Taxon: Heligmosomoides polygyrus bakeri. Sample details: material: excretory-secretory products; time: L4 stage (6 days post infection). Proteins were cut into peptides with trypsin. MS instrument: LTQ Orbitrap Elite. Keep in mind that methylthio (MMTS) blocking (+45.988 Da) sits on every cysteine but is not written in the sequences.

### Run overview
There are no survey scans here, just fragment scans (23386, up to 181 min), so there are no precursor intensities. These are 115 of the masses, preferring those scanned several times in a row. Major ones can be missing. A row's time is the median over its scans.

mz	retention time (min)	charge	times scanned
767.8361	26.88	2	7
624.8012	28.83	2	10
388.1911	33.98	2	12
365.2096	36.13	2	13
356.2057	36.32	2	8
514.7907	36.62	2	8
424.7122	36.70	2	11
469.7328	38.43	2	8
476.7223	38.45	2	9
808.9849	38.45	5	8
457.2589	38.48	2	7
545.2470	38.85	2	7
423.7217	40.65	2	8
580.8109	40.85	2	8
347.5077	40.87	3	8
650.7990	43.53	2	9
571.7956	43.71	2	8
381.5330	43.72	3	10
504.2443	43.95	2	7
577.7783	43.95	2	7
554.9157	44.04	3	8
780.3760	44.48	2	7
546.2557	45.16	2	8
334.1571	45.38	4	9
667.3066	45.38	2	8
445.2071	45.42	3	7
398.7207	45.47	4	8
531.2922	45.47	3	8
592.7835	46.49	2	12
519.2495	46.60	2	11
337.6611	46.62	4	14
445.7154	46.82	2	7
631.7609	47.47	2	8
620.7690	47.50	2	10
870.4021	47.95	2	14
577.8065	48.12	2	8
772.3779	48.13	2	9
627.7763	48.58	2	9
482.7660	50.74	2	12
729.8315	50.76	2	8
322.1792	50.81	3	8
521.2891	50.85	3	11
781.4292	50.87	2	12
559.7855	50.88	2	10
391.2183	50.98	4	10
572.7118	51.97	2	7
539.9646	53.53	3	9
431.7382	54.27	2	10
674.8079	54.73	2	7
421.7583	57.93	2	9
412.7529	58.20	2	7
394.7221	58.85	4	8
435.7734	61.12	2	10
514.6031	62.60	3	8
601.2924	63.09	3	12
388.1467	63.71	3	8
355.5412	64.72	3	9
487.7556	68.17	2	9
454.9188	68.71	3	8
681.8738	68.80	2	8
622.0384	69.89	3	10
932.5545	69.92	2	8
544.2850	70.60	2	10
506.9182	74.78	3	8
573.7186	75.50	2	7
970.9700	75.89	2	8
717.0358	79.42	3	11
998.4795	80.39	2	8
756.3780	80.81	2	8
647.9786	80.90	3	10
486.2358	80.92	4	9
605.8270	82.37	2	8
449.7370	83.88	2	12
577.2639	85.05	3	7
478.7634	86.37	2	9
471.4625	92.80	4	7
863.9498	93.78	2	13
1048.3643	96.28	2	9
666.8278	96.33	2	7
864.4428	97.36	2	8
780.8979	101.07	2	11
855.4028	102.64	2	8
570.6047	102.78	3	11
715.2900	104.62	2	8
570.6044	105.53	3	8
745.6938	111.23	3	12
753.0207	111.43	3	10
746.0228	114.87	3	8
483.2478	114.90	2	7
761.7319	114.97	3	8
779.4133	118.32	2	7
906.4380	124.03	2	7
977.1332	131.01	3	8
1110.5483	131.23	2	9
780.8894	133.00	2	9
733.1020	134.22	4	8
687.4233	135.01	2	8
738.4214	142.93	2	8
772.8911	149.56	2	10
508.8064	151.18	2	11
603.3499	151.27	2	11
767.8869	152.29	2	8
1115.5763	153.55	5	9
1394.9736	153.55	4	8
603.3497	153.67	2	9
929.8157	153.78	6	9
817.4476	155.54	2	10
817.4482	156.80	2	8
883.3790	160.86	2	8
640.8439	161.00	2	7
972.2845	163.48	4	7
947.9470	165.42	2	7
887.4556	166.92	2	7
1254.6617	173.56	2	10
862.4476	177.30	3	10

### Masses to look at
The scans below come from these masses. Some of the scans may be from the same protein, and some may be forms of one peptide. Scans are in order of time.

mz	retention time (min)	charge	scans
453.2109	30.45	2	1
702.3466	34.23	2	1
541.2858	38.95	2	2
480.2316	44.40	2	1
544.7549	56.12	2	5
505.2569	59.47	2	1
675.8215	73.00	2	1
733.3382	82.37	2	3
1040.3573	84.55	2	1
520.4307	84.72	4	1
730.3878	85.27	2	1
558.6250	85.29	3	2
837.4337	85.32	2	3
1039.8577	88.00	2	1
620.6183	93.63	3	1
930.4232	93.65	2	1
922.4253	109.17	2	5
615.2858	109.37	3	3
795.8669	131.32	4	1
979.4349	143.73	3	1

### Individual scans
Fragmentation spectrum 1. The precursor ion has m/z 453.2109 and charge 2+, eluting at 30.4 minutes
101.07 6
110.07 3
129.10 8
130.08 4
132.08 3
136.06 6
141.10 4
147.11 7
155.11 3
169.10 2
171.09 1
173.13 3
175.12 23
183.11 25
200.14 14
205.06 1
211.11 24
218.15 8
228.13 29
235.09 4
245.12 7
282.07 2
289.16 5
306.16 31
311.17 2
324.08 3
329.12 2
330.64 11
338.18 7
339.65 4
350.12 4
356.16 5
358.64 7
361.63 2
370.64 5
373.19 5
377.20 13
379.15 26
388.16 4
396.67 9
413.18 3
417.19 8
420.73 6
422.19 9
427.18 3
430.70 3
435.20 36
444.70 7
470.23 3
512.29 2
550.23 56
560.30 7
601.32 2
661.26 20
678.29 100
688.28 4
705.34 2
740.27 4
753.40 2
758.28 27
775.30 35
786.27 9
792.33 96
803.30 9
Fragment assignments:
| m/z | ion |
|---|---|
| 175.12 | y1 |
| 306.16 | y2 |
| 435.20 | y3 |
| 550.23 | y4 |
| 678.29 | y5 |
| 339.65 | y5^2+ |
| 792.33 | y6 |
| 396.67 | y6^2+ |
| 228.13 | b2 |
| 417.19 | y3-18 |
| 661.26 | y5-17 |
| 330.64 | y5-18^2+ |
| 775.30 | y6-17 |
| 388.16 | y6-17^2+ |
| 211.11 | b2-17 |
| 338.18 | b3-18 |
| 200.14 | a2 |
| 444.70 | precursor-17^2+ |
| 101.07 | Imm-Q |
Candidate: LNQDEMR
Probability correct: 99%

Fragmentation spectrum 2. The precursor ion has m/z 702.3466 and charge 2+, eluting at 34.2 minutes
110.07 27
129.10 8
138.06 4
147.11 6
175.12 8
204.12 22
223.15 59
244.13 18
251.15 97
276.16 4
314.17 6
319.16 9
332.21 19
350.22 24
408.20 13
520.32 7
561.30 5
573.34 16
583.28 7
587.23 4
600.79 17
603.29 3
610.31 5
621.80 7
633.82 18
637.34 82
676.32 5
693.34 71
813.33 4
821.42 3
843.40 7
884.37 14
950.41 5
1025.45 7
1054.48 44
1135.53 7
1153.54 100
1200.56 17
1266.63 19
Fragment assignments:
| m/z | ion |
|---|---|
| 319.16 | y3 |
| 561.30 | y5 |
| 676.32 | y6 |
| 813.33 | y7 |
| 884.37 | y8 |
| 1054.48 | y10 |
| 1153.54 | y11 |
| 1266.63 | y12 |
| 633.82 | y12^2+ |
| 251.15 | b2 |
| 350.22 | b3 |
| 520.32 | b5 |
| 843.40 | b8 |
| 1200.56 | b11 |
| 600.79 | b11^2+ |
| 129.10 | y1-18 |
| 1135.53 | y11-18 |
| 332.21 | b3-18 |
| 223.15 | a2 |
| 693.34 | precursor-18^2+ |
| 244.13 | int(KD) |
| 110.07 | Imm-H |
Candidate: HLVGIADDNKDGK and a sodium ion in place of a proton (+21.982 Da), position not fixed by the fragments
Probability correct: 90%

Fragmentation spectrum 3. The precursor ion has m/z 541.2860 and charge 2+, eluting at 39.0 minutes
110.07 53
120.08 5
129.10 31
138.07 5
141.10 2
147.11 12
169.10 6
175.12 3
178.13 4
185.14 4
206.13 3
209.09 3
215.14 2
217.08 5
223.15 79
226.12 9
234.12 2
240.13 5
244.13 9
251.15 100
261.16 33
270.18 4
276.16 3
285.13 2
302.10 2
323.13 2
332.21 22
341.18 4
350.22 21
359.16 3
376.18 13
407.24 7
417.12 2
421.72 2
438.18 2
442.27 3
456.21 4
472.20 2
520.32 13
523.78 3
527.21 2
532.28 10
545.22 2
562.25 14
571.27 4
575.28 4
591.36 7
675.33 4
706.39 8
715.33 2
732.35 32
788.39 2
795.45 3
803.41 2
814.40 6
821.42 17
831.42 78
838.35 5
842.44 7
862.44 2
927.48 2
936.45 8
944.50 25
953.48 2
Relative to scan 2, this peptide measures about 322.12 Da lighter. Shared peaks include that scan's b2, b3 and b5. Moved by the same mass: scan 2's y8 to 562.25 (y5 here), y10 to 732.35 (y7 here), y11 to 831.42 (y8 here), y12 to 944.50 (y9 here).
Fragment assignments:
| m/z | ion |
|---|---|
| 147.11 | y1 |
| 261.16 | y2 |
| 376.18 | y3 |
| 562.25 | y5 |
| 675.33 | y6 |
| 732.35 | y7 |
| 831.42 | y8 |
| 944.50 | y9 |
| 251.15 | b2 |
| 350.22 | b3 |
| 407.24 | b4 |
| 520.32 | b5 |
| 591.36 | b6 |
| 706.39 | b7 |
| 821.42 | b8 |
| 129.10 | y1-18 |
| 244.13 | y2-17 |
| 359.16 | y3-17 |
| 545.22 | y5-17 |
| 715.33 | y7-17 |
| 814.40 | y8-17 |
| 927.48 | y9-17 |
| 332.21 | b3-18 |
| 223.15 | a2 |
| 532.28 | precursor-18^2+ |
| 270.18 | int(LVG) |
| 302.10 | int(ADD) |
| 110.07 | Imm-H |
Candidate: HLVGIADDNK
Probability correct: 99%

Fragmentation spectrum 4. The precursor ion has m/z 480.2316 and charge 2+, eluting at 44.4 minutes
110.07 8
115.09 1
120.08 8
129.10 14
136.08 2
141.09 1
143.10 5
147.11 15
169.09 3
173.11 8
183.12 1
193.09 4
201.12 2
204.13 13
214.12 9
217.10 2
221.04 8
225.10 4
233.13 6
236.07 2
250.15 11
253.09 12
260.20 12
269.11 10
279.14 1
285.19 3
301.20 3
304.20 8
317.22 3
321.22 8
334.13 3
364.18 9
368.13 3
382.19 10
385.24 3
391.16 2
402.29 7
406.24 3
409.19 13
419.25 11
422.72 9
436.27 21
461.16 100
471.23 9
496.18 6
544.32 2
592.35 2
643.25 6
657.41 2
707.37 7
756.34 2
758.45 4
Fragment assignments:
| m/z | ion |
|---|---|
| 147.11 | y1 |
| 204.13 | y2 |
| 317.22 | y3 |
| 592.35 | y5 |
| 707.37 | y6 |
| 422.72 | y7^2+ |
| 253.09 | b2 |
| 496.18 | b4 |
| 643.25 | b5 |
| 756.34 | b6 |
| 225.10 | a2 |
| 471.23 | precursor-18^2+ |
| 391.16 | int(DQF) |
| 110.07 | Imm-H |
| 120.08 | Imm-F |
Candidate: DHDQFLGK
Probability correct: 99%

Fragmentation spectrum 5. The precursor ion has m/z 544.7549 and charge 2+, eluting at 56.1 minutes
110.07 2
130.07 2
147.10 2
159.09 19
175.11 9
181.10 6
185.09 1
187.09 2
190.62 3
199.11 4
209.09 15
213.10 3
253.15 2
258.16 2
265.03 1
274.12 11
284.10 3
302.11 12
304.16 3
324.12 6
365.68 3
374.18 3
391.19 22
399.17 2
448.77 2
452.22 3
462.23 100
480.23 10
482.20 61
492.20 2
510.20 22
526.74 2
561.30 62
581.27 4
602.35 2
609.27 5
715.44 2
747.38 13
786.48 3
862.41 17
Fragment assignments:
| m/z | ion |
|---|---|
| 304.16 | y2 |
| 391.19 | y3 |
| 462.23 | y4 |
| 561.30 | y5 |
| 747.38 | y6 |
| 862.41 | y7 |
| 480.23 | y8^2+ |
| 365.68 | y6-17^2+ |
| 209.09 | b2-18 |
| 324.12 | b3-18 |
| 510.20 | b4-18 |
| 609.27 | b5-18 |
| 274.12 | int(DW-28) |
| 302.11 | int(DW) |
| 159.09 | Imm-W |
Candidate: EPDWVASER
Probability correct: 99%

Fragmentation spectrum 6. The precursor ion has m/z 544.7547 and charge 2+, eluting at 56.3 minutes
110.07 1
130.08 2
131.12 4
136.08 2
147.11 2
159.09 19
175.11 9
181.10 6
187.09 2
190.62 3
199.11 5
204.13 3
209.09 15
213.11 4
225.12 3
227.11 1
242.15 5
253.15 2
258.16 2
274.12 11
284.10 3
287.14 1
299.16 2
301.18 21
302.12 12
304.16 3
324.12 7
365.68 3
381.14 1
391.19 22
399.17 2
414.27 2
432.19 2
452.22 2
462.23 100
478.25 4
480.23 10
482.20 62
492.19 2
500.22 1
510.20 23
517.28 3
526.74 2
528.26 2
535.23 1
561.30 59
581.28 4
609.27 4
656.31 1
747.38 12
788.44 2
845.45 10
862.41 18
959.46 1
The same precursor as scan 5 and at about the same time. Shared peaks include that scan's y2, y3, y4, y5, y6, y7 and y8^2+.
Fragment assignments:
| m/z | ion |
|---|---|
| 304.16 | y2 |
| 391.19 | y3 |
| 462.23 | y4 |
| 561.30 | y5 |
| 747.38 | y6 |
| 862.41 | y7 |
| 959.46 | y8 |
| 480.23 | y8^2+ |
| 287.14 | y2-17 |
| 365.68 | y6-17^2+ |
| 209.09 | b2-18 |
| 324.12 | b3-18 |
| 510.20 | b4-18 |
| 609.27 | b5-18 |
| 199.11 | a2 |
| 274.12 | int(DW-28) |
| 302.12 | int(DW) |
| 656.31 | int(PDWVAS) |
| 159.09 | Imm-W |
Candidate: EPDWVASER
Probability correct: 99%

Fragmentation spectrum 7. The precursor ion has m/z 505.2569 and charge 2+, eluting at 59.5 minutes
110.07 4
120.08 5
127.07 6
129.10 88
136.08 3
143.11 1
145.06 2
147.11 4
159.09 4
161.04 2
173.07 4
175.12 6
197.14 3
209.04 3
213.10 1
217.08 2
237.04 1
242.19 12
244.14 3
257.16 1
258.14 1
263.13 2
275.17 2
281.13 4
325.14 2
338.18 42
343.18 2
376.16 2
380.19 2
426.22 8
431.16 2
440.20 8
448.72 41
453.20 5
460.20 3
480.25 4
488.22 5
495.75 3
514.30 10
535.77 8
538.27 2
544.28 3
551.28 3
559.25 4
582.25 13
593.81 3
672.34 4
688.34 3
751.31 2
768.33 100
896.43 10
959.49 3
Fragment assignments:
| m/z | ion |
|---|---|
| 175.12 | y1 |
| 338.18 | y2 |
| 582.25 | y4 |
| 768.33 | y5 |
| 896.43 | y6 |
| 448.72 | y6^2+ |
| 242.19 | b2 |
| 672.34 | b5 |
| 751.31 | y5-17 |
| 376.16 | y5-17^2+ |
| 440.20 | y6-17^2+ |
| 559.25 | int(KWED) |
| 136.08 | Imm-Y |
Candidate: IKWEDYR
Probability correct: 99%

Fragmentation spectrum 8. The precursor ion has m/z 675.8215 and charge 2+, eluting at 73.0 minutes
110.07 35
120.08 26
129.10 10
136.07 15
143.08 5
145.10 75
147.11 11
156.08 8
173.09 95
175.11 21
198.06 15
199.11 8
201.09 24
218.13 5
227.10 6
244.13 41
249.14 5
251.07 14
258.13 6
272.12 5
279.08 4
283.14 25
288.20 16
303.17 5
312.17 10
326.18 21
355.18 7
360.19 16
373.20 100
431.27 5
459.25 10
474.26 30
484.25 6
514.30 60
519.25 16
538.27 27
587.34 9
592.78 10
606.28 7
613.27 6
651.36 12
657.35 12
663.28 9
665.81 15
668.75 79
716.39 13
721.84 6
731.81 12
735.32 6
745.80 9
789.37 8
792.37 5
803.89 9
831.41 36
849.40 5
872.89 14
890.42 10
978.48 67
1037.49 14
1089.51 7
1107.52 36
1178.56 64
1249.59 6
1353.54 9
Fragment assignments:
| m/z | ion |
|---|---|
| 147.11 | y1 |
| 373.20 | y3 |
| 474.26 | y4 |
| 587.34 | y5 |
| 716.39 | y6 |
| 831.41 | y7 |
| 978.48 | y8 |
| 1107.52 | y9 |
| 1178.56 | y10 |
| 1249.59 | y11 |
| 173.09 | b2 |
| 244.13 | b3 |
| 129.10 | y1-18 |
| 1089.51 | y9-18 |
| 145.10 | a2 |
| 143.08 | int(AA) |
| 199.11 | int(TP) |
| 201.09 | int(AE) |
| 227.10 | int(PE) |
| 272.12 | int(AAE) |
| 120.08 | Imm-F |
Candidate: TAAEFDELTPEK
Probability correct: 99%

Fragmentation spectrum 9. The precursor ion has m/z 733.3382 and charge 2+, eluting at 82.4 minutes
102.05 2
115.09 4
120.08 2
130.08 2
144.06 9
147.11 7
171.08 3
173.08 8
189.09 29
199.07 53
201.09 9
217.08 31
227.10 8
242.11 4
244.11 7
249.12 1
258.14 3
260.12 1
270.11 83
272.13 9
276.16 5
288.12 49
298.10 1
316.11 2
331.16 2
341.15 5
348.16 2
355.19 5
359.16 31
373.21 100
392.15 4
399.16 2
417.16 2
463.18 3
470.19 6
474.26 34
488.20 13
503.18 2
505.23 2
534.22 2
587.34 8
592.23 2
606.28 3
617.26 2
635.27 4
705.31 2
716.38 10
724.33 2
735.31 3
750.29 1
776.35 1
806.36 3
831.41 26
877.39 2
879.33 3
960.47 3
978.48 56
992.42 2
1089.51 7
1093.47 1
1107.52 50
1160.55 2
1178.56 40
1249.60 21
Relative to scan 8, the neutral mass is about 115.03 Da heavier. The peaks in common include scan 8's y4, y5, y6, y7, y8, y9, y10 and y11. Shifted by that mass: scan 8's b2 to 288.12 (b3 here), b3 to 359.16 (b4 here).
Fragment assignments:
| m/z | ion |
|---|---|
| 147.11 | y1 |
| 276.16 | y2 |
| 373.21 | y3 |
| 474.26 | y4 |
| 587.34 | y5 |
| 716.38 | y6 |
| 831.41 | y7 |
| 978.48 | y8 |
| 1107.52 | y9 |
| 1178.56 | y10 |
| 1249.60 | y11 |
| 217.08 | b2 |
| 288.12 | b3 |
| 359.16 | b4 |
| 488.20 | b5 |
| 635.27 | b6 |
| 750.29 | b7 |
| 879.33 | b8 |
| 992.42 | b9 |
| 1093.47 | b10 |
| 960.47 | y8-18 |
| 1089.51 | y9-18 |
| 1160.55 | y10-18 |
| 199.07 | b2-18 |
| 270.11 | b3-18 |
| 341.15 | b4-18 |
| 470.19 | b5-18 |
| 617.26 | b6-18 |
| 189.09 | a2 |
| 260.12 | a3 |
| 331.16 | a4 |
| 724.33 | precursor-18^2+ |
| 201.09 | int(AE) |
| 227.10 | int(PE) |
| 272.13 | int(AAE) |
| 348.16 | int(AEF) |
| 392.15 | int(EFD) |
| 463.18 | int(AEFD) |
| 505.23 | int(FDEL) |
| 102.05 | Imm-E |
| 120.08 | Imm-F |
Candidate: DTAAEFDELTPEK
Probability correct: 99%

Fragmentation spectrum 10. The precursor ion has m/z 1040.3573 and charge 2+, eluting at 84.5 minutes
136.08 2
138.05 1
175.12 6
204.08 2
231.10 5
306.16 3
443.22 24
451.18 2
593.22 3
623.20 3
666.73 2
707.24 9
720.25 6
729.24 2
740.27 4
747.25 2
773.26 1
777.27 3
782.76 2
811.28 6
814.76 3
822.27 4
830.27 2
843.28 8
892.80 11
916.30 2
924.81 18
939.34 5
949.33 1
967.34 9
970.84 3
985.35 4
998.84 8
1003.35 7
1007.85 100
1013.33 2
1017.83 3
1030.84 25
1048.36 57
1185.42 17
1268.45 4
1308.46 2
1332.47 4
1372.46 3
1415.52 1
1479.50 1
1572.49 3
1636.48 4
Fragment assignments:
| m/z | ion |
|---|---|
| 175.12 | y1 |
| 306.16 | y2 |
| 443.22 | y3 |
| 707.24 | y5 |
| 822.27 | y6 |
| 1048.36 | y8 |
| 1185.42 | y9 |
| 593.22 | y9^2+ |
| 1332.47 | y10 |
| 666.73 | y10^2+ |
| 740.27 | y11^2+ |
| 814.76 | y12^2+ |
| 843.28 | y13^2+ |
| 924.81 | y14^2+ |
| 231.10 | b2 |
| 451.18 | b4 |
| 747.25 | b6 |
| 1372.46 | b11 |
| 1636.48 | b13 |
| 1268.45 | y10-64 |
| 1415.52 | y11-64 |
| 782.76 | y12-64^2+ |
| 811.28 | y13-64^2+ |
| 892.80 | y14-64^2+ |
| 916.30 | y14-17^2+ |
| 729.24 | b6-18 |
| 967.34 | b8-64 |
| 1013.33 | b8-18 |
| 1308.46 | b11-64 |
| 1572.49 | b13-64 |
| 1007.85 | precursor-64^2+ |
| 1030.84 | precursor-18^2+ |
| 136.08 | Imm-Y |
Candidate: TEYGCFM[Oxidation]HPEDCDHMR picked at isotope +1
Probability correct: 99%

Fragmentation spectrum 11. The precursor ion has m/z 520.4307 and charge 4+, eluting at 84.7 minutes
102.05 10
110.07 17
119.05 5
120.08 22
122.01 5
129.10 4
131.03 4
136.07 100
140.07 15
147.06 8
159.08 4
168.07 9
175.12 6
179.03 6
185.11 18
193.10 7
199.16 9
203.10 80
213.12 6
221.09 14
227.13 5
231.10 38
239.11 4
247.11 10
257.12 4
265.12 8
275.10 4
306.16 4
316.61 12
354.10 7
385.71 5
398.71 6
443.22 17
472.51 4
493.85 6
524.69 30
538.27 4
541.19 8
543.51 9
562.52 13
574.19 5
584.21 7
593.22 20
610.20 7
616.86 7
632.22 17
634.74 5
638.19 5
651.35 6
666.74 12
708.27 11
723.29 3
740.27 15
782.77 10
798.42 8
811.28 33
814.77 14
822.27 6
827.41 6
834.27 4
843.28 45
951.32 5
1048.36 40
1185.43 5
Fragment assignments:
| m/z | ion |
|---|---|
| 175.12 | y1 |
| 306.16 | y2 |
| 443.22 | y3 |
| 822.27 | y6 |
| 951.32 | y7 |
| 1048.36 | y8 |
| 524.69 | y8^2+ |
| 1185.43 | y9 |
| 593.22 | y9^2+ |
| 666.74 | y10^2+ |
| 740.27 | y11^2+ |
| 493.85 | y11^3+ |
| 814.77 | y12^2+ |
| 543.51 | y12^3+ |
| 843.28 | y13^2+ |
| 562.52 | y13^3+ |
| 231.10 | b2 |
| 584.21 | y9-18^2+ |
| 634.74 | y10-64^2+ |
| 708.27 | y11-64^2+ |
| 782.77 | y12-64^2+ |
| 811.28 | y13-64^2+ |
| 834.27 | y13-18^2+ |
| 203.10 | a2 |
| 193.10 | int(YG-28) |
| 221.09 | int(YG) |
| 102.05 | Imm-E |
| 110.07 | Imm-H |
| 120.08 | Imm-F |
| 136.07 | Imm-Y |
Candidate: TEYGCFM[Oxidation]HPEDCDHMR
Probability correct: 99%

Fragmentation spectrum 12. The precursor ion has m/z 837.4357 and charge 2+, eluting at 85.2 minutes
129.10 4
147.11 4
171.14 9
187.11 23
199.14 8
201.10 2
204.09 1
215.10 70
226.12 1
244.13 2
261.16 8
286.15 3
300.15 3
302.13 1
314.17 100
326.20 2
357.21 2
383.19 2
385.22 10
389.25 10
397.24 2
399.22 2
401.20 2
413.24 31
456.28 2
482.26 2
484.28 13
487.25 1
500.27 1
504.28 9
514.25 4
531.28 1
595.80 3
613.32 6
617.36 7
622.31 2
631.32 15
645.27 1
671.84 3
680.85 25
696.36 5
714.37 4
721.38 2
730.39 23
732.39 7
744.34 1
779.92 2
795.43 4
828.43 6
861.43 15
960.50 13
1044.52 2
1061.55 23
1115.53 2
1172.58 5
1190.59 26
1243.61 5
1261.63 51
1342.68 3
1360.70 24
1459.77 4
Fragment assignments:
| m/z | ion |
|---|---|
| 147.11 | y1 |
| 261.16 | y2 |
| 389.25 | y3 |
| 504.28 | y4 |
| 617.36 | y5 |
| 732.39 | y6 |
| 861.43 | y7 |
| 960.50 | y8 |
| 1061.55 | y9 |
| 531.28 | y9^2+ |
| 1190.59 | y10 |
| 595.80 | y10^2+ |
| 1261.63 | y11 |
| 631.32 | y11^2+ |
| 1360.70 | y12 |
| 680.85 | y12^2+ |
| 1459.77 | y13 |
| 730.39 | y13^2+ |
| 779.92 | y14^2+ |
| 215.10 | b2 |
| 314.17 | b3 |
| 413.24 | b4 |
| 484.28 | b5 |
| 613.32 | b6 |
| 714.37 | b7 |
| 129.10 | y1-18 |
| 244.13 | y2-17 |
| 487.25 | y4-17 |
| 1044.52 | y9-17 |
| 1172.58 | y10-18 |
| 1243.61 | y11-18 |
| 622.31 | y11-18^2+ |
| 1342.68 | y12-18 |
| 671.84 | y12-18^2+ |
| 721.38 | y13-18^2+ |
| 696.36 | b7-18 |
| 795.43 | b8-18 |
| 187.11 | a2 |
| 456.28 | a5 |
| 828.43 | precursor-18^2+ |
| 199.14 | int(VV) |
| 300.15 | int(VAE) |
| 302.13 | int(AET) |
| 399.22 | int(VVAE) |
| 401.20 | int(VAET) |
Candidate: DVVVAETVEDIDKNK
Probability correct: 99%

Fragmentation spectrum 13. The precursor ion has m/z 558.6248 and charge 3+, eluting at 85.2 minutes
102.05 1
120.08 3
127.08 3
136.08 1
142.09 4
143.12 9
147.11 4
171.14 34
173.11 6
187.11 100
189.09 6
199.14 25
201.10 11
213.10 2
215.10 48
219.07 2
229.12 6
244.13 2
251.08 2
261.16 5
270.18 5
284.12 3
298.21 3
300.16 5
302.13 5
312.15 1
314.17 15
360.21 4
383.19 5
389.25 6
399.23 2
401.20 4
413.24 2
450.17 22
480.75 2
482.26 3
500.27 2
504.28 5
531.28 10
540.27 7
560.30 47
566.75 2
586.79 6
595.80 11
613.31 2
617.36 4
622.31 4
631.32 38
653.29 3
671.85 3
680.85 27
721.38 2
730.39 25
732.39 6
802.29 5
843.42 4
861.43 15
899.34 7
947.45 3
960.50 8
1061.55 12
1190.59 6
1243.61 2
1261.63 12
Same neutral mass as scan 12, in a different charge state and at about the same time. Recurring here: scan 12's y9, y9^2+, y10, y10^2+, y11, y11^2+, y12^2+ and y13^2+.
Fragment assignments:
| m/z | ion |
|---|---|
| 147.11 | y1 |
| 261.16 | y2 |
| 389.25 | y3 |
| 504.28 | y4 |
| 617.36 | y5 |
| 732.39 | y6 |
| 861.43 | y7 |
| 960.50 | y8 |
| 480.75 | y8^2+ |
| 1061.55 | y9 |
| 531.28 | y9^2+ |
| 1190.59 | y10 |
| 595.80 | y10^2+ |
| 1261.63 | y11 |
| 631.32 | y11^2+ |
| 680.85 | y12^2+ |
| 730.39 | y13^2+ |
| 215.10 | b2 |
| 314.17 | b3 |
| 413.24 | b4 |
| 244.13 | y2-17 |
| 843.42 | y7-18 |
| 586.79 | y10-18^2+ |
| 1243.61 | y11-18 |
| 622.31 | y11-18^2+ |
| 671.85 | y12-18^2+ |
| 721.38 | y13-18^2+ |
| 187.11 | a2 |
| 229.12 | int(VE) |
| 270.18 | int(VVA) |
| 284.12 | int(AET-18) |
| 298.21 | int(VVV) |
| 302.13 | int(AET) |
| 401.20 | int(VAET) |
| 102.05 | Imm-E |
Candidate: DVVVAETVEDIDKNK
Probability correct: 99%

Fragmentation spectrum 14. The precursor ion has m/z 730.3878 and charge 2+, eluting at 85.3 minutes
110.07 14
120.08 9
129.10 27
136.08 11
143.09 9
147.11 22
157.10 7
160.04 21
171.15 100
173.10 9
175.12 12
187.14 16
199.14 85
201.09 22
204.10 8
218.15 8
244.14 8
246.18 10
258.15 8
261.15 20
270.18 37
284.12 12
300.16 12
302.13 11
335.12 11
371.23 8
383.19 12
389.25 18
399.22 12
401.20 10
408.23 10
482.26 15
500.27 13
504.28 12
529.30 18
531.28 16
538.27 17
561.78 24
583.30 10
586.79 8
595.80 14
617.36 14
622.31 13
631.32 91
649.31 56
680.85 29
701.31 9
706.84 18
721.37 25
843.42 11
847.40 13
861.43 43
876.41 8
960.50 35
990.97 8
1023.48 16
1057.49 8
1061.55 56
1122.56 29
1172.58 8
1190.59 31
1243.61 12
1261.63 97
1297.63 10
Against scan 13, this peptide measures about 214.09 Da lighter. Recurring here: that scan's y8, y9, y9^2+, y10, y10^2+, y11, y11^2+ and y12^2+. Shifted by that mass: scan 13's b4 to 199.14 (b2 here).
Fragment assignments:
| m/z | ion |
|---|---|
| 147.11 | y1 |
| 261.15 | y2 |
| 389.25 | y3 |
| 504.28 | y4 |
| 617.36 | y5 |
| 861.43 | y7 |
| 960.50 | y8 |
| 1061.55 | y9 |
| 531.28 | y9^2+ |
| 1190.59 | y10 |
| 595.80 | y10^2+ |
| 1261.63 | y11 |
| 631.32 | y11^2+ |
| 680.85 | y12^2+ |
| 199.14 | b2 |
| 270.18 | b3 |
| 399.22 | b4 |
| 500.27 | b5 |
| 843.42 | b8 |
| 1172.58 | y10-18 |
| 586.79 | y10-18^2+ |
| 1243.61 | y11-18 |
| 622.31 | y11-18^2+ |
| 482.26 | b5-18 |
| 171.15 | a2 |
| 371.23 | a4 |
| 721.37 | precursor-18^2+ |
| 284.12 | int(AET-18) |
| 302.13 | int(AET) |
| 401.20 | int(VAET) |
Candidate: VVAETVEDIDKNK
Probability correct: 99%

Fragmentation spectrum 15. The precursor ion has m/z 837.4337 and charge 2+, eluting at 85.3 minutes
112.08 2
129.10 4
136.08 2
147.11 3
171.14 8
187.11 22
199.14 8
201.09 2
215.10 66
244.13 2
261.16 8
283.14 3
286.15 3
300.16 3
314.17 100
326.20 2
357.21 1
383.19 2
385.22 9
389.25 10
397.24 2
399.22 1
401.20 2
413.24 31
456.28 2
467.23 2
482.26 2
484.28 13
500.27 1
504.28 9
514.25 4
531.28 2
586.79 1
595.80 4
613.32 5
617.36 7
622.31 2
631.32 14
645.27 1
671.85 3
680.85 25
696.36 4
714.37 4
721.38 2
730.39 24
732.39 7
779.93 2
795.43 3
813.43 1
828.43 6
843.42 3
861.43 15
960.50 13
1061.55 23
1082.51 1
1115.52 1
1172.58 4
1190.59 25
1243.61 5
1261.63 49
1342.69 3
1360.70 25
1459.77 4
Same neutral mass as scan 13, at another charge and at about the same time. Recurring here: scan 13's y9, y9^2+, y10, y10^2+, y11, y11^2+, y12^2+ and y13^2+.
Fragment assignments:
| m/z | ion |
|---|---|
| 147.11 | y1 |
| 261.16 | y2 |
| 389.25 | y3 |
| 504.28 | y4 |
| 617.36 | y5 |
| 732.39 | y6 |
| 861.43 | y7 |
| 960.50 | y8 |
| 1061.55 | y9 |
| 531.28 | y9^2+ |
| 1190.59 | y10 |
| 595.80 | y10^2+ |
| 1261.63 | y11 |
| 631.32 | y11^2+ |
| 1360.70 | y12 |
| 680.85 | y12^2+ |
| 1459.77 | y13 |
| 730.39 | y13^2+ |
| 779.93 | y14^2+ |
| 215.10 | b2 |
| 314.17 | b3 |
| 413.24 | b4 |
| 484.28 | b5 |
| 613.32 | b6 |
| 714.37 | b7 |
| 813.43 | b8 |
| 129.10 | y1-18 |
| 244.13 | y2-17 |
| 843.42 | y7-18 |
| 1172.58 | y10-18 |
| 586.79 | y10-18^2+ |
| 1243.61 | y11-18 |
| 622.31 | y11-18^2+ |
| 1342.69 | y12-18 |
| 671.85 | y12-18^2+ |
| 721.38 | y13-18^2+ |
| 696.36 | b7-18 |
| 795.43 | b8-18 |
| 187.11 | a2 |
| 456.28 | a5 |
| 828.43 | precursor-18^2+ |
| 199.14 | int(VV) |
| 300.16 | int(VAE) |
| 399.22 | int(VVAE) |
| 401.20 | int(VAET) |
Candidate: DVVVAETVEDIDKNK
Probability correct: 99%

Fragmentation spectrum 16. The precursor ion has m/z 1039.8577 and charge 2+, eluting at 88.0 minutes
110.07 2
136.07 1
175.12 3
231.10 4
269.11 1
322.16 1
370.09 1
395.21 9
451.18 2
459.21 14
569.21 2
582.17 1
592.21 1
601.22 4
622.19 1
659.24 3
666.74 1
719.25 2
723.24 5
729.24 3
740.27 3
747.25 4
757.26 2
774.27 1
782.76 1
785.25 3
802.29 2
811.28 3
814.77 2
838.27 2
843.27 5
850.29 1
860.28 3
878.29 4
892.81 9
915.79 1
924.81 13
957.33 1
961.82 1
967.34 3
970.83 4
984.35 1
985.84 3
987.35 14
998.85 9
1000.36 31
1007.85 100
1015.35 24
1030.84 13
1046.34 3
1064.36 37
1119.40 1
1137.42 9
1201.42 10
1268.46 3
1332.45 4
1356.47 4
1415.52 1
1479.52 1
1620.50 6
Same neutral mass as scan 11, at another charge, but 3 min later. A modification may sit on another residue here, which would move the fragments between the two sites. Shared peaks include that scan's b2, y1, y11^2+, y12^2+ and y13^2+.
Fragment assignments:
| m/z | ion |
|---|---|
| 175.12 | y1 |
| 322.16 | y2 |
| 459.21 | y3 |
| 723.24 | y5 |
| 838.27 | y6 |
| 1064.36 | y8 |
| 1201.42 | y9 |
| 601.22 | y9^2+ |
| 1332.45 | y10 |
| 1479.52 | y11 |
| 740.27 | y11^2+ |
| 814.77 | y12^2+ |
| 843.27 | y13^2+ |
| 924.81 | y14^2+ |
| 231.10 | b2 |
| 451.18 | b4 |
| 747.25 | b6 |
| 878.29 | b7 |
| 1015.35 | b8 |
| 1356.47 | b11 |
| 1620.50 | b13 |
| 395.21 | y3-64 |
| 659.24 | y5-64 |
| 774.27 | y6-64 |
| 1000.36 | y8-64 |
| 1046.34 | y8-18 |
| 1137.42 | y9-64 |
| 569.21 | y9-64^2+ |
| 592.21 | y9-18^2+ |
| 1268.46 | y10-64 |
| 782.76 | y12-64^2+ |
| 811.28 | y13-64^2+ |
| 892.81 | y14-64^2+ |
| 915.79 | y14-18^2+ |
| 582.17 | b5-18 |
| 729.24 | b6-18 |
| 860.28 | b7-18 |
| 719.25 | a6 |
| 850.29 | a7 |
| 987.35 | a8 |
| 1007.85 | precursor-64^2+ |
| 1030.84 | precursor-18^2+ |
| 269.11 | int(MH) |
| 370.09 | int(YGC) |
| 110.07 | Imm-H |
| 136.07 | Imm-Y |
Candidate: TEYGCFMHPEDCDHM[Oxidation]R
Probability correct: 99%

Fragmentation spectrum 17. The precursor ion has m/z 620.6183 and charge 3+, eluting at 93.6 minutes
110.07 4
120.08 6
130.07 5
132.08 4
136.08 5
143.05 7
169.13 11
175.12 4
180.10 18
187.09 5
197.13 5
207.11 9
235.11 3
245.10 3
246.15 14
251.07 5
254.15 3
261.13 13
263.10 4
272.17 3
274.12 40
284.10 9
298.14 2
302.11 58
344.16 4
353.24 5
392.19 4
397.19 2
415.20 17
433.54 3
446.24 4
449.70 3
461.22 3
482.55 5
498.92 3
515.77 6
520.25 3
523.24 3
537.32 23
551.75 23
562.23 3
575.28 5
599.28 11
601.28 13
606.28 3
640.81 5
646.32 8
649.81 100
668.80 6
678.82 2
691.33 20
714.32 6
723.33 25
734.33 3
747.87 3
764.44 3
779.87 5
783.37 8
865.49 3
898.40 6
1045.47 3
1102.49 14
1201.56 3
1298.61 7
Fragment assignments:
| m/z | ion |
|---|---|
| 175.12 | y1 |
| 246.15 | y2 |
| 446.24 | y4 |
| 575.28 | y5 |
| 646.32 | y6 |
| 783.37 | y7 |
| 392.19 | y7^2+ |
| 898.40 | y8 |
| 449.70 | y8^2+ |
| 1045.47 | y9 |
| 523.24 | y9^2+ |
| 1102.49 | y10 |
| 551.75 | y10^2+ |
| 1201.56 | y11 |
| 601.28 | y11^2+ |
| 1298.61 | y12 |
| 649.81 | y12^2+ |
| 723.33 | y13^2+ |
| 482.55 | y13^3+ |
| 779.87 | y14^2+ |
| 520.25 | y14^3+ |
| 302.11 | b2 |
| 415.20 | b3 |
| 562.23 | b4 |
| 640.81 | y12-18^2+ |
| 691.33 | y13-64^2+ |
| 714.32 | y13-18^2+ |
| 747.87 | y14-64^2+ |
| 284.10 | b2-18 |
| 397.19 | b3-18 |
| 274.12 | a2 |
| 599.28 | precursor-64^3+ |
| 197.13 | int(PV) |
| 235.11 | int(FD-28) |
| 245.10 | int(M[Oxidation]P) |
| 261.13 | int(IM[Oxidation]) |
| 263.10 | int(FD) |
| 344.16 | int(M[Oxidation]PV) |
| 110.07 | Imm-H |
| 120.08 | Imm-F |
Candidate: DWIM[Oxidation]PVGFDHAEAEAR
Probability correct: 99%

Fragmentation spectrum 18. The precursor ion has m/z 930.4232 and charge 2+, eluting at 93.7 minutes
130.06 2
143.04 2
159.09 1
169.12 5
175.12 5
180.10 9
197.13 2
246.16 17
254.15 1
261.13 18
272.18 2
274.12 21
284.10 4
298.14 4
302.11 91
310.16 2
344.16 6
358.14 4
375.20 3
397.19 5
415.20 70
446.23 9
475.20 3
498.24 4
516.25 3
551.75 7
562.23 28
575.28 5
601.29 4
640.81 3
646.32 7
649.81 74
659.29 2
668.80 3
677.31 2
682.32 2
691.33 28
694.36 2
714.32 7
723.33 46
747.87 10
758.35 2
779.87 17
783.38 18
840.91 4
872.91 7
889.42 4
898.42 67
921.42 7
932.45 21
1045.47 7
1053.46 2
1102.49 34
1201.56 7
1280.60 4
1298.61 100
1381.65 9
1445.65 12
Same neutral mass as scan 17, at another charge and at about the same time. Recurring here: scan 17's y10, y10^2+, y11, y11^2+, y12, y12^2+, y13^2+ and y14^2+.
Fragment assignments:
| m/z | ion |
|---|---|
| 175.12 | y1 |
| 246.16 | y2 |
| 375.20 | y3 |
| 446.23 | y4 |
| 575.28 | y5 |
| 646.32 | y6 |
| 783.38 | y7 |
| 1045.47 | y9 |
| 1102.49 | y10 |
| 551.75 | y10^2+ |
| 1201.56 | y11 |
| 601.29 | y11^2+ |
| 1298.61 | y12 |
| 649.81 | y12^2+ |
| 1445.65 | y13 |
| 723.33 | y13^2+ |
| 779.87 | y14^2+ |
| 872.91 | y15^2+ |
| 302.11 | b2 |
| 415.20 | b3 |
| 562.23 | b4 |
| 659.29 | b5 |
| 758.35 | b6 |
| 1280.60 | y12-18 |
| 640.81 | y12-18^2+ |
| 1381.65 | y13-64 |
| 691.33 | y13-64^2+ |
| 714.32 | y13-18^2+ |
| 747.87 | y14-64^2+ |
| 840.91 | y15-64^2+ |
| 284.10 | b2-18 |
| 397.19 | b3-18 |
| 498.24 | b4-64 |
| 694.36 | b6-64 |
| 274.12 | a2 |
| 898.42 | precursor-64^2+ |
| 921.42 | precursor-18^2+ |
| 197.13 | int(PV) |
| 254.15 | int(PVG) |
| 261.13 | int(IM[Oxidation]) |
| 344.16 | int(M[Oxidation]PV) |
| 516.25 | int(PVGFD) |
| 159.09 | Imm-W |
Candidate: DWIM[Oxidation]PVGFDHAEAEAR
Probability correct: 99%

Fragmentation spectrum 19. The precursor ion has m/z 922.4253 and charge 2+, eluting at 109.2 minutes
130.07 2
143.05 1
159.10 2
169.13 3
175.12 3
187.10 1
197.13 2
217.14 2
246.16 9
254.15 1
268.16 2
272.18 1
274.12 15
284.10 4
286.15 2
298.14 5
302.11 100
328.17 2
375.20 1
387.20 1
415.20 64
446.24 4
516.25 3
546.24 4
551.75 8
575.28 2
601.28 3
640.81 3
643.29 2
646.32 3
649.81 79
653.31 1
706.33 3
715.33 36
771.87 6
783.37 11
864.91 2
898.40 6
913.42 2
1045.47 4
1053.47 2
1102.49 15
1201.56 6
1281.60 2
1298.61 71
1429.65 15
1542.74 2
Relative to scan 18, this peptide measures about 16.00 Da lighter. Recurring here: that scan's y7, y9, y10, y10^2+, y11, y11^2+, y12 and y12^2+. Shifted by that mass, divided by the ion's charge: scan 18's b4 to 546.24, b5 to 643.29, y13 to 1429.65, y13^2+ to 715.33, y14^2+ to 771.87.
Fragment assignments:
| m/z | ion |
|---|---|
| 175.12 | y1 |
| 246.16 | y2 |
| 375.20 | y3 |
| 446.24 | y4 |
| 575.28 | y5 |
| 646.32 | y6 |
| 783.37 | y7 |
| 898.40 | y8 |
| 1045.47 | y9 |
| 1102.49 | y10 |
| 551.75 | y10^2+ |
| 1201.56 | y11 |
| 601.28 | y11^2+ |
| 1298.61 | y12 |
| 649.81 | y12^2+ |
| 1429.65 | y13 |
| 715.33 | y13^2+ |
| 1542.74 | y14 |
| 771.87 | y14^2+ |
| 864.91 | y15^2+ |
| 302.11 | b2 |
| 415.20 | b3 |
| 546.24 | b4 |
| 643.29 | b5 |
| 1281.60 | y12-17 |
| 640.81 | y12-18^2+ |
| 706.33 | y13-18^2+ |
| 284.10 | b2-18 |
| 274.12 | a2 |
| 387.20 | a3 |
| 913.42 | precursor-18^2+ |
| 197.13 | int(PV) |
| 254.15 | int(PVG) |
| 328.17 | int(MPV) |
| 516.25 | int(PVGFD) |
| 653.31 | int(PVGFDH) |
Candidate: DWIMPVGFDHAEAEAR
Probability correct: 99%

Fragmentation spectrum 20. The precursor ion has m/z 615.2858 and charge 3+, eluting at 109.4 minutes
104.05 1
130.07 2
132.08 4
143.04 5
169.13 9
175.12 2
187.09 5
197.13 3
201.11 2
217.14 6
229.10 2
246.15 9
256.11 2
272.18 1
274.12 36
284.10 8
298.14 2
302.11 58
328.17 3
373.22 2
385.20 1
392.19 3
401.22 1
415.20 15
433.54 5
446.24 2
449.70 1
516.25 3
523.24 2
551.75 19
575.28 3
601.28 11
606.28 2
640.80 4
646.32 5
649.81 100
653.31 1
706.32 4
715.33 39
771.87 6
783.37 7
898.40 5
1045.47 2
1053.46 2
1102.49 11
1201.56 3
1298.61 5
The same neutral mass as scan 19, at another charge and at about the same time. The peaks in common include scan 19's y10, y10^2+, y11, y11^2+, y12, y12^2+, y13^2+ and y14^2+.
Fragment assignments:
| m/z | ion |
|---|---|
| 175.12 | y1 |
| 246.15 | y2 |
| 446.24 | y4 |
| 575.28 | y5 |
| 646.32 | y6 |
| 783.37 | y7 |
| 392.19 | y7^2+ |
| 898.40 | y8 |
| 449.70 | y8^2+ |
| 1045.47 | y9 |
| 523.24 | y9^2+ |
| 1102.49 | y10 |
| 551.75 | y10^2+ |
| 1201.56 | y11 |
| 601.28 | y11^2+ |
| 1298.61 | y12 |
| 649.81 | y12^2+ |
| 715.33 | y13^2+ |
| 771.87 | y14^2+ |
| 302.11 | b2 |
| 415.20 | b3 |
| 640.80 | y12-18^2+ |
| 706.32 | y13-18^2+ |
| 284.10 | b2-18 |
| 274.12 | a2 |
| 197.13 | int(PV) |
| 328.17 | int(MPV) |
| 401.22 | int(PVGF) |
| 516.25 | int(PVGFD) |
| 653.31 | int(PVGFDH) |
| 104.05 | Imm-M |
Candidate: DWIMPVGFDHAEAEAR
Probability correct: 99%

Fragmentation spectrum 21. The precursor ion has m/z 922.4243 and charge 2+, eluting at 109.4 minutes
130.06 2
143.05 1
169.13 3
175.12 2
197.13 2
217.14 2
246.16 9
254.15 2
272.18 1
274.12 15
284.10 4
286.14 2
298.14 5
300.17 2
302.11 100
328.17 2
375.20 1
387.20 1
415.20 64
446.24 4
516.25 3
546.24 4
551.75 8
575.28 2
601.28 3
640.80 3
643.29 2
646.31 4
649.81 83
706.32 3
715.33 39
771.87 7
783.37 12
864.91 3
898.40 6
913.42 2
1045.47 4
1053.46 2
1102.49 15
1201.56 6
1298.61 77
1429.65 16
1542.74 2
The same neutral mass as scan 20, at another charge and at about the same time. Recurring here: that scan's y10, y10^2+, y11, y11^2+, y12, y12^2+, y13^2+ and y14^2+.
Fragment assignments:
| m/z | ion |
|---|---|
| 175.12 | y1 |
| 246.16 | y2 |
| 375.20 | y3 |
| 446.24 | y4 |
| 575.28 | y5 |
| 646.31 | y6 |
| 783.37 | y7 |
| 898.40 | y8 |
| 1045.47 | y9 |
| 1102.49 | y10 |
| 551.75 | y10^2+ |
| 1201.56 | y11 |
| 601.28 | y11^2+ |
| 1298.61 | y12 |
| 649.81 | y12^2+ |
| 1429.65 | y13 |
| 715.33 | y13^2+ |
| 1542.74 | y14 |
| 771.87 | y14^2+ |
| 864.91 | y15^2+ |
| 302.11 | b2 |
| 415.20 | b3 |
| 546.24 | b4 |
| 643.29 | b5 |
| 640.80 | y12-18^2+ |
| 706.32 | y13-18^2+ |
| 284.10 | b2-18 |
| 274.12 | a2 |
| 387.20 | a3 |
| 913.42 | precursor-18^2+ |
| 197.13 | int(PV) |
| 254.15 | int(PVG) |
| 272.18 | int(WI-28) |
| 300.17 | int(WI) |
| 328.17 | int(MPV) |
| 516.25 | int(PVGFD) |
Candidate: DWIMPVGFDHAEAEAR
Probability correct: 99%

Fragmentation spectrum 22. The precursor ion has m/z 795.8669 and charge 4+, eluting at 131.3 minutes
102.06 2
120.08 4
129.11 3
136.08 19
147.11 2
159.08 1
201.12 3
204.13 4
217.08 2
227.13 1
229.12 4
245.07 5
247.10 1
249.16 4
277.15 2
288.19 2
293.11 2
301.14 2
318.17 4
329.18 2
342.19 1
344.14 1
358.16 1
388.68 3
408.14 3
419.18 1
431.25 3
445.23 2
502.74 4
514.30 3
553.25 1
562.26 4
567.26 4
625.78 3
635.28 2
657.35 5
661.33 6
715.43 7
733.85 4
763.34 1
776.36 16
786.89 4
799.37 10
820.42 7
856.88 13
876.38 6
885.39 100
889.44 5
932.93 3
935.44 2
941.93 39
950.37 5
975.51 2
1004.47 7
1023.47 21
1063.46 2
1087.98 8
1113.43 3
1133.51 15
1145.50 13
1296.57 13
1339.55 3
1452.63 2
Fragment assignments:
| m/z | ion |
|---|---|
| 147.11 | y1 |
| 204.13 | y2 |
| 657.35 | y6 |
| 329.18 | y6^2+ |
| 820.42 | y7 |
| 935.44 | y8 |
| 799.37 | y13^2+ |
| 885.39 | y15^2+ |
| 941.93 | y16^2+ |
| 1023.47 | y17^2+ |
| 1087.98 | y18^2+ |
| 1145.50 | y19^2+ |
| 562.26 | b5 |
| 661.33 | b6 |
| 776.36 | b7 |
| 388.68 | b7^2+ |
| 889.44 | b8 |
| 445.23 | b8^2+ |
| 1004.47 | b9 |
| 502.74 | b9^2+ |
| 1133.51 | b10 |
| 567.26 | b10^2+ |
| 1296.57 | b11 |
| 733.85 | b13^2+ |
| 856.88 | b15^2+ |
| 876.38 | y15-18^2+ |
| 932.93 | y16-18^2+ |
| 408.14 | int(DEY) |
| 102.06 | Imm-E |
| 120.08 | Imm-F |
| 136.08 | Imm-Y |
Candidate: NKDGFVDIDEYIGDMYRPDDYPELNGK picked at isotope +2
Probability correct: 99%

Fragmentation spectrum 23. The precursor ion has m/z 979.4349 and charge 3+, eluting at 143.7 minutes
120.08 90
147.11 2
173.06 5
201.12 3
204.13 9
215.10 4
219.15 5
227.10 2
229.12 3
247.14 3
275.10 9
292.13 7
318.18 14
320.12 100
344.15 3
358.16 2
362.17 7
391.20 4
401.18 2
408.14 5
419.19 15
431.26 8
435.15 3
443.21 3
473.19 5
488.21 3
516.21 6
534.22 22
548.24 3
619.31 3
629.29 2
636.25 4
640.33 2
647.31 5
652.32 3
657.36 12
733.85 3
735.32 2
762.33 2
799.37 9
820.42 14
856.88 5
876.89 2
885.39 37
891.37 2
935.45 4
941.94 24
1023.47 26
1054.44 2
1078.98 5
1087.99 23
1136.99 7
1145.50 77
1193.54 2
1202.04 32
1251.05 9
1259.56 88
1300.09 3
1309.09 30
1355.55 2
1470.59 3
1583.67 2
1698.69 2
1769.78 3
Fragment assignments:
| m/z | ion |
|---|---|
| 147.11 | y1 |
| 204.13 | y2 |
| 318.18 | y3 |
| 431.26 | y4 |
| 657.36 | y6 |
| 820.42 | y7 |
| 935.45 | y8 |
| 652.32 | y11^2+ |
| 733.85 | y12^2+ |
| 799.37 | y13^2+ |
| 856.88 | y14^2+ |
| 1769.78 | y15 |
| 885.39 | y15^2+ |
| 941.94 | y16^2+ |
| 1023.47 | y17^2+ |
| 1087.99 | y18^2+ |
| 1145.50 | y19^2+ |
| 1202.04 | y20^2+ |
| 1259.56 | y21^2+ |
| 1309.09 | y22^2+ |
| 173.06 | b2 |
| 320.12 | b3 |
| 419.19 | b4 |
| 534.22 | b5 |
| 647.31 | b6 |
| 762.33 | b7 |
| 891.37 | b8 |
| 1054.44 | b9 |
| 640.33 | y6-17 |
| 876.89 | y15-17^2+ |
| 1078.98 | y18-18^2+ |
| 1136.99 | y19-17^2+ |
| 1193.54 | y20-17^2+ |
| 1251.05 | y21-17^2+ |
| 1300.09 | y22-18^2+ |
| 401.18 | b4-18 |
| 516.21 | b5-18 |
| 629.29 | b6-18 |
| 292.13 | a3 |
| 391.20 | a4 |
| 619.31 | a6 |
| 201.12 | int(DI-28) |
| 215.10 | int(VD) |
| 219.15 | int(FV-28) |
| 227.10 | int(PE) |
| 229.12 | int(DI) |
| 247.14 | int(FV) |
| 344.15 | int(DID) |
| 358.16 | int(IDE) |
| 362.17 | int(FVD) |
| 408.14 | int(DEY) |
| 443.21 | int(VDID) |
| 473.19 | int(DIDE) |
| 120.08 | Imm-F |
Candidate: DGFVDIDEYIGDMYRPDDYPELNGK
Probability correct: 99%

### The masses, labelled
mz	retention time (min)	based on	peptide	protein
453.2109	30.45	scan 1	LNQDEMR	Reticulocalbin-3 (A0A183FJM4)
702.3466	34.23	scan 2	HLVGIADDNKDGK with a sodium ion in place of a proton (+21.982 Da) (unlocalised)	Reticulocalbin-3 (A0A183FJM4)
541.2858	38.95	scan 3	HLVGIADDNK	Reticulocalbin-3 (A0A183FJM4)
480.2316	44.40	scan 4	DHDQFLGK	Reticulocalbin-3 (A0A183FJM4)
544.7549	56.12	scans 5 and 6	EPDWVASER	Reticulocalbin-3 (A0A183FJM4)
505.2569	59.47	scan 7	IKWEDYR	Reticulocalbin-3 (A0A183FJM4)
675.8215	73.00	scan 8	TAAEFDELTPEK	Reticulocalbin-3 (A0A183FJM4)
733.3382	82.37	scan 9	DTAAEFDELTPEK	Reticulocalbin-3 (A0A183FJM4)
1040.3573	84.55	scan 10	TEYGCFM[Oxidation]HPEDCDHMR picked at isotope +1	Reticulocalbin-3 (A0A183FJM4)
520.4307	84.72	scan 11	TEYGCFM[Oxidation]HPEDCDHMR	Reticulocalbin-3 (A0A183FJM4)
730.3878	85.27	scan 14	VVAETVEDIDKNK	Reticulocalbin-3 (A0A183FJM4)
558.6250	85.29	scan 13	DVVVAETVEDIDKNK	Reticulocalbin-3 (A0A183FJM4)
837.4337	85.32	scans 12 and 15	DVVVAETVEDIDKNK	Reticulocalbin-3 (A0A183FJM4)
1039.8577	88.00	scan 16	TEYGCFMHPEDCDHM[Oxidation]R	Reticulocalbin-3 (A0A183FJM4)
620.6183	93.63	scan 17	DWIM[Oxidation]PVGFDHAEAEAR	Reticulocalbin-3 (A0A183FJM4)
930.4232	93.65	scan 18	DWIM[Oxidation]PVGFDHAEAEAR	Reticulocalbin-3 (A0A183FJM4)
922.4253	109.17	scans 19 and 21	DWIMPVGFDHAEAEAR	Reticulocalbin-3 (A0A183FJM4)
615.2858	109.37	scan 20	DWIMPVGFDHAEAEAR	Reticulocalbin-3 (A0A183FJM4)
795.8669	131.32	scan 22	NKDGFVDIDEYIGDMYRPDDYPELNGK picked at isotope +2	Reticulocalbin-3 (A0A183FJM4)
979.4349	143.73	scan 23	DGFVDIDEYIGDMYRPDDYPELNGK	Reticulocalbin-3 (A0A183FJM4)

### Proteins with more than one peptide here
- Scans 1, 2, 3, 4, 5, 6, 7, 8, 9, 10, 11, 12, 13, 14, 15, 16, 17, 18, 19, 20, 21, 22 and 23: 14 peptides of Reticulocalbin-3 (HPBE_LOCUS7240, A0A183FJM4). These scans cover residues 25-45, 103-109, 124-188 and 203-238 of its 271 residues.